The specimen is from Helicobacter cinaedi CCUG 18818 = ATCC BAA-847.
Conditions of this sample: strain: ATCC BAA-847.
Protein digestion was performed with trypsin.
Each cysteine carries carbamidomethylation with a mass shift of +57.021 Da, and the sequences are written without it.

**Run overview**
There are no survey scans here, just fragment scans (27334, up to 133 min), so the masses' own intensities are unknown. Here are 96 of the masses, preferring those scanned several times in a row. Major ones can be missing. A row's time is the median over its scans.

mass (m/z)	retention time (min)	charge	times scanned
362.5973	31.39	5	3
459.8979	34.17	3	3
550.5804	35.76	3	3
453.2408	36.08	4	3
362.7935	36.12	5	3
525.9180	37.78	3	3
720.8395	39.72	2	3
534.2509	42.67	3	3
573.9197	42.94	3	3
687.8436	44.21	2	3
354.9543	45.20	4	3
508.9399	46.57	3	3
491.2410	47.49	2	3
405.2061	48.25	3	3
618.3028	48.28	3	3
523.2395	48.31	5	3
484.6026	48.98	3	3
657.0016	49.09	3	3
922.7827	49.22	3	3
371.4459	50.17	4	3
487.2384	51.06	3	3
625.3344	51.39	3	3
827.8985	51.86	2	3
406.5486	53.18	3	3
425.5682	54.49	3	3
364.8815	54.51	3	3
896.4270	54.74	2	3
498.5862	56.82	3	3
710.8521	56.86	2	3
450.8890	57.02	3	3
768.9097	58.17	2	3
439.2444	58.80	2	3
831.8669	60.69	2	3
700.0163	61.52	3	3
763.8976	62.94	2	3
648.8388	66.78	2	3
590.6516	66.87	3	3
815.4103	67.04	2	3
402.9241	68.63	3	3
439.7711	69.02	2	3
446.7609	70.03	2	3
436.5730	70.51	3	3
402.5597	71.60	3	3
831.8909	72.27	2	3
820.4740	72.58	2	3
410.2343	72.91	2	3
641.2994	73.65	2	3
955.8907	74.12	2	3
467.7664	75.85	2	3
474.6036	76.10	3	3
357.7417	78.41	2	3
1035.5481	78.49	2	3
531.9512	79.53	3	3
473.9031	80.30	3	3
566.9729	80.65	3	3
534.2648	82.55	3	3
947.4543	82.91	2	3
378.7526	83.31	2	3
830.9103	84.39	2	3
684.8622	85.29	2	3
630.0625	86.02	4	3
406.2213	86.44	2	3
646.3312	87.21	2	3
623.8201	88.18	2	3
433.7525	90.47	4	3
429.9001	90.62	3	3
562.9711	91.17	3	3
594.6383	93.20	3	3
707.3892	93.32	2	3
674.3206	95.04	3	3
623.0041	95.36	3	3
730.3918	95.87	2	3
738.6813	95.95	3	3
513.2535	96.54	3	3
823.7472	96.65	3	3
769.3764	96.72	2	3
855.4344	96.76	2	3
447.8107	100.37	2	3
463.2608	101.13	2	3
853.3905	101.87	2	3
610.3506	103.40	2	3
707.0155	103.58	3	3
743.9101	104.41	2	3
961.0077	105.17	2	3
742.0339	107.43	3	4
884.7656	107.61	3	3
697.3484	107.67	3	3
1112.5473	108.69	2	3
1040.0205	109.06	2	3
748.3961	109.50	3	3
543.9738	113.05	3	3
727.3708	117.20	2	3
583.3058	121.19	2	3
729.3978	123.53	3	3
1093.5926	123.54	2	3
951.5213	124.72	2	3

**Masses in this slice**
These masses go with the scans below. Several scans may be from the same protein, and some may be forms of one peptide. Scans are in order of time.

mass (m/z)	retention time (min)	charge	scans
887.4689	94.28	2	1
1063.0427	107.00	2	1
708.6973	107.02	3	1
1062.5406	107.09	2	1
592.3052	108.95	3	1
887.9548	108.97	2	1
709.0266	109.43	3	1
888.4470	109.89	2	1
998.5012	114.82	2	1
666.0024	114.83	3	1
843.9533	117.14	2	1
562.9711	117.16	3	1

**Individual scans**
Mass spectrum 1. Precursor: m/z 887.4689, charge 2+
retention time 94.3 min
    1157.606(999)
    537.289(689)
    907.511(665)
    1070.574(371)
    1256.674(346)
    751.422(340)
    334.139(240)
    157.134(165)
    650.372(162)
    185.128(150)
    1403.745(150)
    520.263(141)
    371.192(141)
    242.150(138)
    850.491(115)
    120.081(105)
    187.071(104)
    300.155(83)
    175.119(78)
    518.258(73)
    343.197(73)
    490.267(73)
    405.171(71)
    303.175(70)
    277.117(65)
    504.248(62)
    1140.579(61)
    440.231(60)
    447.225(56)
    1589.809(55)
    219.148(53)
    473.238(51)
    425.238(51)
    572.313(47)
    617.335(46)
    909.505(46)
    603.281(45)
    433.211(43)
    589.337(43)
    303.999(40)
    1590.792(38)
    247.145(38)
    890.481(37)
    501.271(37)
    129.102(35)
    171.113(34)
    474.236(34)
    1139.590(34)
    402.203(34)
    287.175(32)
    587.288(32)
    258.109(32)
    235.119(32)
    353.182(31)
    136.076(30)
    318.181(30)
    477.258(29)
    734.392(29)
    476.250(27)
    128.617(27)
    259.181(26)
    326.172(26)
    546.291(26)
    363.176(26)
Top candidate: ALGEFVSYGVTLPHQR (0.99)
Identified fragments: imm F (120.081) | imm Y (136.076) | a2 (157.134) | int LG (171.113) | y1 (175.119) | b2 (185.128) | int GE (187.071) | int FV-CO (219.148) | int PH (235.119) | b3 (242.150) | int FV (247.145) | int EF (277.117) | int LGE (300.155) | y2 (303.175) | int GEF (334.139) | a4 (343.197) | b4-H2O (353.182) | int PHQ (363.176) | b4 (371.192) | int GEFV (433.211) | int LGEF (447.225) | a5 (490.267) | b5 (518.258) | y4-NH3 (520.263) | y4 (537.289) | a6 (589.337) | b6 (617.335) | y5 (650.372) | y6-NH3 (734.392) | y6 (751.422) | y7 (850.491) | y8-NH3 (890.481) | y8 (907.511) | y9 (1070.574) | y10-H2O (1139.590) | y10-NH3 (1140.579) | y10 (1157.606) | y11 (1256.674) | y12 (1403.745) | y14 (1589.809)

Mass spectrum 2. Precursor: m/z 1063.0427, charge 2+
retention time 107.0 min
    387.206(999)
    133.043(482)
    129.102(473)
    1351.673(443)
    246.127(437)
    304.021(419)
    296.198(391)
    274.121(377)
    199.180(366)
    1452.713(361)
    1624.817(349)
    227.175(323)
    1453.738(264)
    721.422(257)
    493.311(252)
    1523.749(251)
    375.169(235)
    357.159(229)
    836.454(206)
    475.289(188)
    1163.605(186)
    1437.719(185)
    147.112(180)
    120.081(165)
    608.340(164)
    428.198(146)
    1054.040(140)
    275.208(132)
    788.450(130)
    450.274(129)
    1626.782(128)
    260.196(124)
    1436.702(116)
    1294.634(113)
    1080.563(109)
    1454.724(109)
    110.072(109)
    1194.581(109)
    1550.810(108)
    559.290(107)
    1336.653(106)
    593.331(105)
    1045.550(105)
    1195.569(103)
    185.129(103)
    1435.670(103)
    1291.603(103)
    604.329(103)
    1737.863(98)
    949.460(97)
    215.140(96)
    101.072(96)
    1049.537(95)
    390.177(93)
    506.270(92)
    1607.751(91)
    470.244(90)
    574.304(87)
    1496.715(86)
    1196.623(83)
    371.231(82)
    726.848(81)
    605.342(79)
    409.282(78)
Top candidate: LICITATGMNNVDLDFAKK isolated at M+1 (0.99)
Identified fragments: imm F (120.081) | y1-H2O (129.102) | imm C(cam) (133.043) | y1 (147.112) | a2 (199.180) | int IT (215.140) | b2 (227.175) | int IC-CO (246.127) | int IC (274.121) | y2 (275.208) | int CIT-H2O (357.159) | int CIT (375.169) | b3 (387.206) | y4 (493.311) | y5 (608.340) | y6 (721.422) | y7 (836.454) | y17++ (949.460) | parent-NH3++ (1054.040) | y10 (1163.605) | y11 (1294.634) | y12 (1351.673) | y13-NH3 (1435.670) | y13 (1452.713) | y14 (1523.749) | y15-NH3 (1607.751) | y15 (1624.817) | y16 (1737.863)

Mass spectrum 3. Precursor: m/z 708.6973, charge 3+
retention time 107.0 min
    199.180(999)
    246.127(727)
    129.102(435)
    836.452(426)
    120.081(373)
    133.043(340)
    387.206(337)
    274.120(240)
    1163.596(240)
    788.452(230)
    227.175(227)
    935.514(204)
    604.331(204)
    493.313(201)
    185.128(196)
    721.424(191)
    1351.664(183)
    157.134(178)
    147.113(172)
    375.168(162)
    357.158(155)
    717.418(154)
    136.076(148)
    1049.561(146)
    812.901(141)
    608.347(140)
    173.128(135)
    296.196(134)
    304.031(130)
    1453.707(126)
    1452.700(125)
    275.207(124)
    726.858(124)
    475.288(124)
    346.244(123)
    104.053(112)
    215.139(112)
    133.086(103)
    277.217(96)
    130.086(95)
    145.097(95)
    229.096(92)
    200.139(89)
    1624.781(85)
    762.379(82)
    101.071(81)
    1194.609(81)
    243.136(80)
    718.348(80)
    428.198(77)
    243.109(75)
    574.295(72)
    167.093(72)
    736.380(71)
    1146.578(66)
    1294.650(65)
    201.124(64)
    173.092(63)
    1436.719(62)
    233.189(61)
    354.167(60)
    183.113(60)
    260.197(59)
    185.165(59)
Top candidate: LICITATGMNNVDLDFAKK (0.99)
Identified fragments: imm M (104.053) | imm F (120.081) | y1-H2O (129.102) | y1-NH3 (130.086) | imm C(cam) (133.043) | int TA-CO (145.097) | y1 (147.113) | int TA (173.092) | a2 (199.180) | int AK (200.139) | int IT (215.139) | b2 (227.175) | int IC-CO (246.127) | int IC (274.120) | y2 (275.207) | y3 (346.244) | int CIT-H2O (357.158) | int CIT (375.168) | b3 (387.206) | y4 (493.313) | y13-NH3++ (718.348) | y6 (721.424) | y13++ (726.858) | y14++ (762.379) | y15++ (812.901) | y7 (836.452) | y8 (935.514) | y9 (1049.561) | y10-NH3 (1146.578) | y10 (1163.596) | y11 (1294.650) | y12 (1351.664) | y13 (1452.700) | y13 13C (1453.707) | y15 (1624.781)

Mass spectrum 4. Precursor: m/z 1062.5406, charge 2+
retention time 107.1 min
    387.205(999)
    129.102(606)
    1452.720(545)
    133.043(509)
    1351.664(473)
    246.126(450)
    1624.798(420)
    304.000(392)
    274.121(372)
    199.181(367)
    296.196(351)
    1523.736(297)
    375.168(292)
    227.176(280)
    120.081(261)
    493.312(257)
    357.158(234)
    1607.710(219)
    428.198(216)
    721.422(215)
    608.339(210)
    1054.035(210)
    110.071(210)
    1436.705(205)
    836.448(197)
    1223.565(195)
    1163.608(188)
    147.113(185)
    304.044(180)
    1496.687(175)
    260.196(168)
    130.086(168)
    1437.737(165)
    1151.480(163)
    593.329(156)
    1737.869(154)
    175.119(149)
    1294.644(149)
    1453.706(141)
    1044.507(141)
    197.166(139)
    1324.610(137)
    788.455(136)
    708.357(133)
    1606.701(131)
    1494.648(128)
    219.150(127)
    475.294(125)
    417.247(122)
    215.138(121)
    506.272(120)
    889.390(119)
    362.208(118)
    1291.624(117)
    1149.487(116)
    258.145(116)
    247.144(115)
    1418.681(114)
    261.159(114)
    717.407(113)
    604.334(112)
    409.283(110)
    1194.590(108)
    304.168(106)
Same neutral mass as scan 3, in a different charge state and at about the same time. Recurring here: scan 3's y4, y6, y7, y10, y11, y12, y13 and y15.
Top candidate: LICITATGMNNVDLDFAKK (0.90)
Identified fragments: imm F (120.081) | y1-H2O (129.102) | y1-NH3 (130.086) | imm C(cam) (133.043) | y1 (147.113) | a2 (199.181) | b2 (227.176) | int CIT-H2O (357.158) | int CIT (375.168) | b3 (387.205) | y4 (493.312) | y5 (608.339) | y6 (721.422) | y7 (836.448) | parent-NH3++ (1054.035) | y10 (1163.608) | y11 (1294.644) | y12 (1351.664) | y13 (1452.720) | y14 (1523.736) | y15 (1624.798) | y16 (1737.869)

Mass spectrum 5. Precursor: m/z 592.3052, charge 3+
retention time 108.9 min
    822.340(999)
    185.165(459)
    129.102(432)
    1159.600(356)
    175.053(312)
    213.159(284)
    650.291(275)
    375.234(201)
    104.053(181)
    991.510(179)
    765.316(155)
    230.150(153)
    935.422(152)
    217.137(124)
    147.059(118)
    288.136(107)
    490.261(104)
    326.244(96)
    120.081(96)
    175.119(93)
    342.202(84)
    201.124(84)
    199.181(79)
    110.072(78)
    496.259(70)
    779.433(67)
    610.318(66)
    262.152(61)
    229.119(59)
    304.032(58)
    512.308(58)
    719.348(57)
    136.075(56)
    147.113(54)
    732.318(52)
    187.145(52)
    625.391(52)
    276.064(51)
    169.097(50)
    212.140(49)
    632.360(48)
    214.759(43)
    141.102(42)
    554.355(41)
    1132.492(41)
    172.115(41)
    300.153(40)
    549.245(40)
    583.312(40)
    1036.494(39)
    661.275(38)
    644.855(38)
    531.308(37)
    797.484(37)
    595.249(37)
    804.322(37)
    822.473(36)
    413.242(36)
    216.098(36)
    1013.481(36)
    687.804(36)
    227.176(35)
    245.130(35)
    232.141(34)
Top candidate: IVLLDANTLGDCDLSR (0.99)
Identified fragments: y1 (175.119) | a2 (185.165) | int LL-CO (199.181) | int LS (201.124) | b2 (213.159) | int NT (216.098) | int LL (227.176) | int LD (229.119) | y2 (262.152) | int DC (276.064) | int LDA (300.153) | b3 (326.244) | int LLD (342.202) | y3 (375.234) | int LLDA (413.242) | y4 (490.261) | b5 (554.355) | b6 (625.391) | y5 (650.291) | y6 (765.316) | y7-H2O (804.322) | y7 (822.340) | b8-H2O (822.473) | y8 (935.422) | y10-H2O (1132.492)

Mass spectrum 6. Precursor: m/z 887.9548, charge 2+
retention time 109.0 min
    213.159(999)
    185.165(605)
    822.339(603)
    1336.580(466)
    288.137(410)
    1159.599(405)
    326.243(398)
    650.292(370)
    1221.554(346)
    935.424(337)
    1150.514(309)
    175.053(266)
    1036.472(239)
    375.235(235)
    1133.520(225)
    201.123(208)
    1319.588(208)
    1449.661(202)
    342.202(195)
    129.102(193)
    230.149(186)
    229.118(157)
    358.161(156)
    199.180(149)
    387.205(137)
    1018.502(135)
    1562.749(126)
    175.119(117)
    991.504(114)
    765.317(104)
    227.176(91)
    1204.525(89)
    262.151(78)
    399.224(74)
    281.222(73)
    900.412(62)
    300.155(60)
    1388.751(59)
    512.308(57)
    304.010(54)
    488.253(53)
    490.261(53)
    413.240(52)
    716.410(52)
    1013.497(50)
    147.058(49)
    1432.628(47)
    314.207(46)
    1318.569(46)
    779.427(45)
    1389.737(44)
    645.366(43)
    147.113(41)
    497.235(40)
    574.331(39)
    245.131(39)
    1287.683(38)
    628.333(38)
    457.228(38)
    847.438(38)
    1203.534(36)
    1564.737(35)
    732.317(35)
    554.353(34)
Same neutral mass as scan 5, in a different charge state and at about the same time. Shared peaks include that scan's y1, y2, y3, y4, y5, y6, y7 and y8.
Top candidate: IVLLDANTLGDCDLSR (0.99)
Identified fragments: y1 (175.119) | a2 (185.165) | int LL-CO (199.180) | int LS (201.123) | b2 (213.159) | int LL (227.176) | y2 (262.151) | int LDA (300.155) | b3 (326.243) | int LLD (342.202) | y3 (375.235) | int LLDA (413.240) | y4 (490.261) | b5 (554.353) | y5 (650.292) | y6 (765.317) | y7 (822.339) | y8 (935.424) | y9 (1036.472) | y10 (1150.514) | y11-H2O (1203.534) | y11-NH3 (1204.525) | y11 (1221.554) | y12-H2O (1318.569) | y12 (1336.580) | y13-NH3 (1432.628) | y13 (1449.661) | y14 (1562.749)
Another precursor seems to contribute: DIEVWDGNMAASQALR, charge 2, m/z 888.42; its peaks: b2 (229.118) | b3 (358.161) | b4 (457.228) | y5 (574.331) | y6 (645.366) | y10 (1018.502)

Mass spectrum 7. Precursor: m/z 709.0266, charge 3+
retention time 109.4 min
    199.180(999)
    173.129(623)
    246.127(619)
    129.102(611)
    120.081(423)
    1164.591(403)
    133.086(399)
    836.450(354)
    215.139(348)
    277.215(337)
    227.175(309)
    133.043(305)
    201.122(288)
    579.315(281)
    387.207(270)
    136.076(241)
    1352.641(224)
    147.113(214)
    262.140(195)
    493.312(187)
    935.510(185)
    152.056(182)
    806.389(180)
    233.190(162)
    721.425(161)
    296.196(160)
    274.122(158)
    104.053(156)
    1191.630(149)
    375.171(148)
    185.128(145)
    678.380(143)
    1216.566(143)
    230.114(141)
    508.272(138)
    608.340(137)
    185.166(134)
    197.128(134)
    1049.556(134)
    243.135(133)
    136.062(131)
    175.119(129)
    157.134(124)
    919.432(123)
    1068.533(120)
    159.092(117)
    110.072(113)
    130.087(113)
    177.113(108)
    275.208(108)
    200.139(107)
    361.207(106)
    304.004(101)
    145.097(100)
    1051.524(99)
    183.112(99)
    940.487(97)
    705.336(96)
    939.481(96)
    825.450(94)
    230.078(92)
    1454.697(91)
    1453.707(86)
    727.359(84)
Compared with scan 3, the neutral mass is about 0.99 Da heavier. The peaks in common include that scan's b3, y1, y2, y4, y6, y7, y8 and y9. Shifted by that mass, divided by the ion's charge: that scan's y10 to 1164.591, y12 to 1352.641, y13 to 1453.707, y13++ to 727.359.
Top candidate: LICITATGMN(deam)NVDLDFAKK (0.95); alternatively LICITATGMNN(deam)VDLDFAKK (0.05)
Identified fragments (top candidate): imm M (104.053) | imm F (120.081) | y1-H2O (129.102) | y1-NH3 (130.087) | imm C(cam) (133.043) | y1 (147.113) | a2 (199.180) | b2 (227.175) | int ATG (230.114) | y2 (275.208) | int CIT (375.171) | b3 (387.207) | y4 (493.312) | y5 (608.340) | y6 (721.425) | y13++ (727.359) | y7 (836.450) | y8 (935.510) | y9 (1049.556) | y10 (1164.591) | y12 (1352.641) | y13 (1453.707)

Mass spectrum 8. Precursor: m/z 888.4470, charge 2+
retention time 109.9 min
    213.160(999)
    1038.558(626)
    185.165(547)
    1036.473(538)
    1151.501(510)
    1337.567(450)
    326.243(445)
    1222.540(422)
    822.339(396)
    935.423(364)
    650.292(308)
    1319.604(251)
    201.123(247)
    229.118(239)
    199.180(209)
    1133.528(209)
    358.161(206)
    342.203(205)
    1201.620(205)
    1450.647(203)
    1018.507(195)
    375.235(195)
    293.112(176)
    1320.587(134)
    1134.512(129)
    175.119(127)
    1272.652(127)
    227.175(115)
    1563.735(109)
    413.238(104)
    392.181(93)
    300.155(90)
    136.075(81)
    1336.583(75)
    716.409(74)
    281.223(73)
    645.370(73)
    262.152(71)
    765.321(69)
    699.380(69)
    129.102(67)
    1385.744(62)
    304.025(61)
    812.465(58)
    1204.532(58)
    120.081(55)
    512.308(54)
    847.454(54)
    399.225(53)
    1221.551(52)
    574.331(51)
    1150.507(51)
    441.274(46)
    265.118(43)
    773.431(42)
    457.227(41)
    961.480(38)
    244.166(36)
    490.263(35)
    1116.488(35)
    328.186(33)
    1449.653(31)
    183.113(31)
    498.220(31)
Compared with scan 6, the neutral mass is about 0.98 Da heavier. Recurring here: scan 6's y2, y3, y4, y5, y6, y7, y8 and y9. Moved by the same mass: that scan's y10 to 1151.501, y11 to 1222.540, y12 to 1337.567, y13 to 1450.647, y14 to 1563.735.
Top candidate: IVLLDAN(deam)TLGDCDLSR (0.99)
Identified fragments: y1 (175.119) | int LS-H2O (183.113) | a2 (185.165) | int LL-CO (199.180) | int LS (201.123) | b2 (213.160) | int LL (227.175) | int LD (229.118) | y2 (262.152) | int LDA (300.155) | b3 (326.243) | int LLD (342.203) | y3 (375.235) | int LLDA (413.238) | int VLLD (441.274) | y4 (490.263) | y5 (650.292) | y6 (765.321) | y7 (822.339) | y8 (935.423) | y9 (1036.473) | y10 (1151.501) | y11-H2O (1204.532) | y11 (1222.540) | y12 (1337.567) | y13 (1450.647) | y14 (1563.735)

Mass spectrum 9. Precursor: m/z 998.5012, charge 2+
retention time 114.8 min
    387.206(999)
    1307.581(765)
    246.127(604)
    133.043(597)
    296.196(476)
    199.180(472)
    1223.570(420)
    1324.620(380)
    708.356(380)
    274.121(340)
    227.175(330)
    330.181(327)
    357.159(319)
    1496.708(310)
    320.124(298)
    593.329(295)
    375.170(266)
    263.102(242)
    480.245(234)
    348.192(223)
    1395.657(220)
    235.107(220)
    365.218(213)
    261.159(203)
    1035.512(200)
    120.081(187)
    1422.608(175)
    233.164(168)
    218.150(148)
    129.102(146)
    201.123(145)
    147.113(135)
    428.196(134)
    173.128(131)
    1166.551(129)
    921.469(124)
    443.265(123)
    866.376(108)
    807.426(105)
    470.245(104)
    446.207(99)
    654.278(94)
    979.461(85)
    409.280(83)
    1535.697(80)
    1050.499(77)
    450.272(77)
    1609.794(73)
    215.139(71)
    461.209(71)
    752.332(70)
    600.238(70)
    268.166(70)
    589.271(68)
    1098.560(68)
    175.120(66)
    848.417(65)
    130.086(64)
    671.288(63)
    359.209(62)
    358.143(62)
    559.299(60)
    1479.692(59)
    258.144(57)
Against scan 4, this peptide measures about 128.08 Da lighter. The peaks in common include that scan's b2, b3 and y1. Shifted by that mass: that scan's y6 to 593.329 (y5 here), y7 to 708.356 (y6 here), y10 to 1035.512 (y9 here), y11 to 1166.551 (y10 here), y12 to 1223.570 (y11 here).
Top candidate: LICITATGMNNVDLDFAK (0.99)
Identified fragments: imm F (120.081) | y1-H2O (129.102) | y1-NH3 (130.086) | imm C(cam) (133.043) | y1 (147.113) | a2 (199.180) | y2-NH3 (201.123) | int IT (215.139) | y2 (218.150) | b2 (227.175) | int DF-CO (235.107) | int IC-CO (246.127) | int DF (263.102) | int IC (274.121) | y3-NH3 (348.192) | int CIT-H2O (357.159) | a3 (359.209) | y3 (365.218) | int CIT (375.170) | b3 (387.206) | int CITA (446.207) | y4 (480.245) | y5 (593.329) | y6 (708.356) | y7 (807.426) | y8 (921.469) | y9 (1035.512) | y10 (1166.551) | y11 (1223.570) | y12 (1324.620) | y13 (1395.657) | y14-NH3 (1479.692) | y14 (1496.708) | y15 (1609.794)

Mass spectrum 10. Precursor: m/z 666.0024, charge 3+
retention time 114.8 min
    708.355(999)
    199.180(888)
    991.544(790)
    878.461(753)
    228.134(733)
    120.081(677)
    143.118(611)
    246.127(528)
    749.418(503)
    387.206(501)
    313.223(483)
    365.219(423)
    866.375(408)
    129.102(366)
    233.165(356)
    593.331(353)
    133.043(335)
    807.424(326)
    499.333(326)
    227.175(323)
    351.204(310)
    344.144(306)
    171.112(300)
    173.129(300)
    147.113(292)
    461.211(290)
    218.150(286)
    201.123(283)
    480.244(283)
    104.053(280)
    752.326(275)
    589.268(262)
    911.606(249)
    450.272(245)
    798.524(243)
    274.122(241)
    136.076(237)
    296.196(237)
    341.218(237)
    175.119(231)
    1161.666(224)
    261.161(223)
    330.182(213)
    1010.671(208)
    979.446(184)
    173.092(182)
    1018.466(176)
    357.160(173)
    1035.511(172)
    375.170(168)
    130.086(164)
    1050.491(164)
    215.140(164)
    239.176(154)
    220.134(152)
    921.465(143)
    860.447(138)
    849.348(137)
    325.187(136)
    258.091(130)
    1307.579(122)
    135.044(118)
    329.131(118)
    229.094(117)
The same neutral mass as scan 9, at another charge and at about the same time. Shared peaks include that scan's y2, y3, y4, y5, y6, y7, y8 and y9.
Top candidate: LICITATGMNNVDLDFAK (0.99)
Identified fragments: imm M (104.053) | imm F (120.081) | y1-H2O (129.102) | y1-NH3 (130.086) | imm C(cam) (133.043) | y1 (147.113) | a2 (199.180) | y2-NH3 (201.123) | y2 (218.150) | b2 (227.175) | int DLD (344.144) | int CIT-H2O (357.160) | y3 (365.219) | int CIT (375.170) | b3 (387.206) | y4 (480.244) | y5 (593.331) | y6 (708.355) | y7 (807.424) | y8 (921.465) | y9 (1035.511)
Another precursor seems to contribute: GLGLIEGEIVGFK, charge 2, m/z 666.38; its peaks: b2 (171.112) | b3 (228.134) | b4 (341.218) | y3 (351.204) | y4 (450.272) | y7 (749.418) | y8 (878.461) | y9 (991.544)

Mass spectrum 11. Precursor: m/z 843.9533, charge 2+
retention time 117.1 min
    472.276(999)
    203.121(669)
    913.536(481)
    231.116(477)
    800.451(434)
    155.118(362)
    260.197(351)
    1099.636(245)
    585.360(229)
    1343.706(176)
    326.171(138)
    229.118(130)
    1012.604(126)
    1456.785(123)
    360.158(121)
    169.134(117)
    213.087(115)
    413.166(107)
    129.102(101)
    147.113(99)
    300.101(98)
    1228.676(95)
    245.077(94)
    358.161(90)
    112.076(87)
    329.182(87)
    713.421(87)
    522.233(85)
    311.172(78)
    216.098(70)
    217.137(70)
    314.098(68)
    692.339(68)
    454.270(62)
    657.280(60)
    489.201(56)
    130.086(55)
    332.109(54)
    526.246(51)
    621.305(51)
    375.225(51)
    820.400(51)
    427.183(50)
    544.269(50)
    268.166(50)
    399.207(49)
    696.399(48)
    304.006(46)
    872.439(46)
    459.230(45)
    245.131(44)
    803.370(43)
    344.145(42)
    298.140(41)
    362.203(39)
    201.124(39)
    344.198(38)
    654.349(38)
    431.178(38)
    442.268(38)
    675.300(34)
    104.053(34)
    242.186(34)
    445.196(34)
Top candidate: VMLDESVLSQLPDLK (0.99)
Identified fragments: imm M (104.053) | y1-H2O (129.102) | y1-NH3 (130.086) | y1 (147.113) | int LS (201.124) | a2 (203.121) | int PD (213.087) | int SQ (216.098) | int ML-CO (217.137) | int LD (229.118) | b2 (231.116) | y2-H2O (242.186) | int DE (245.077) | int ML (245.131) | y2 (260.197) | int LSQ-H2O (311.172) | int DES-H2O (314.098) | int LPD (326.171) | int LSQ (329.182) | int DES (332.109) | b3 (344.198) | int LDE (358.161) | int MLD (360.158) | y3 (375.225) | int DESV (431.178) | int LSQL (442.268) | int LDES (445.196) | y4-H2O (454.270) | b4 (459.230) | y4 (472.276) | int MLDE (489.201) | y5 (585.360) | b6 (675.300) | y6-NH3 (696.399) | y6 (713.421) | y7 (800.451) | y8 (913.536) | y9 (1012.604) | y10 (1099.636) | y11 (1228.676) | y12 (1343.706) | y13 (1456.785)

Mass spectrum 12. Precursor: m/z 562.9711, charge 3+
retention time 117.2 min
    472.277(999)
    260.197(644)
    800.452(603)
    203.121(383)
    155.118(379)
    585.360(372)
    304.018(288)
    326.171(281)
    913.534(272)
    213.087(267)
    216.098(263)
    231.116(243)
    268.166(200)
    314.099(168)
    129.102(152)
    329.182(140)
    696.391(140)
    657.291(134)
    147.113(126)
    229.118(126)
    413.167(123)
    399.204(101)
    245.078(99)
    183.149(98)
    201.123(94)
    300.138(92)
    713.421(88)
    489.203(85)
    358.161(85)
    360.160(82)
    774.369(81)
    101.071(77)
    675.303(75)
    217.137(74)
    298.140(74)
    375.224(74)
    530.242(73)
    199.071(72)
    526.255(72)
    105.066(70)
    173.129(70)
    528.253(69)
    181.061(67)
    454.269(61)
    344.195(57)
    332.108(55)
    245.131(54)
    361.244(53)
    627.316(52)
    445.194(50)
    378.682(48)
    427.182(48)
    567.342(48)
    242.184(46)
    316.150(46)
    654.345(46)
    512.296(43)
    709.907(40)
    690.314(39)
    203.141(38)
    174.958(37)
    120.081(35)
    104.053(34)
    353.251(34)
The same neutral mass as scan 11, in a different charge state and at about the same time. Recurring here: that scan's y1, y2, y3, y4, y5, y6, y7 and y8.
Top candidate: VMLDESVLSQLPDLK (0.99)
Identified fragments: imm Q (101.071) | imm M (104.053) | y1-H2O (129.102) | y1 (147.113) | int LS-CO (173.129) | int LS (201.123) | a2 (203.121) | int PD (213.087) | int SQ (216.098) | int ML-CO (217.137) | int LD (229.118) | b2 (231.116) | y2-H2O (242.184) | int DE (245.078) | int ML (245.131) | y2 (260.197) | int ESV-H2O (298.140) | int DES-H2O (314.099) | int ESV (316.150) | int LPD (326.171) | int LSQ (329.182) | int DES (332.108) | int LDE (358.161) | int MLD (360.160) | y3 (375.224) | int LDES (445.194) | y4-H2O (454.269) | y4 (472.277) | int MLDE (489.203) | y5 (585.360) | b6-H2O (657.291) | b6 (675.303) | y6-NH3 (696.391) | y6 (713.421) | b7 (774.369) | y7 (800.452) | y8 (913.534)

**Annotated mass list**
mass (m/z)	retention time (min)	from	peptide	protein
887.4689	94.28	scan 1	ALGEFVSYGVTLPHQR	pdxB
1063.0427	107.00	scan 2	LICITATGMNNVDLDFAKK isolated at M+1	pdxB
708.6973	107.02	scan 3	LICITATGMNNVDLDFAKK	pdxB
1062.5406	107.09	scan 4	LICITATGMNNVDLDFAKK	pdxB
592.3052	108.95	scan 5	IVLLDANTLGDCDLSR	pdxB
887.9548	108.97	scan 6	IVLLDANTLGDCDLSR	pdxB
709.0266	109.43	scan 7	LICITATGMN(deam)NVDLDFAKK (site uncertain)	pdxB
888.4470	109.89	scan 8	IVLLDAN(deam)TLGDCDLSR	pdxB
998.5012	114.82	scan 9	LICITATGMNNVDLDFAK	pdxB
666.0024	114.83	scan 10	LICITATGMNNVDLDFAK	pdxB
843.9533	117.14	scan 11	VMLDESVLSQLPDLK	pdxB
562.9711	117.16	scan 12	VMLDESVLSQLPDLK	pdxB

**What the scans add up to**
- Scans 1, 2, 3, 4, 5, 6, 7, 8, 9, 10, 11 and 12: 5 peptides of 4-phosphoerythronate dehydrogenase (pdxB, A0ABN0B835). These scans cover residues 4-19, 22-37 and 52-85 of its 307 residues.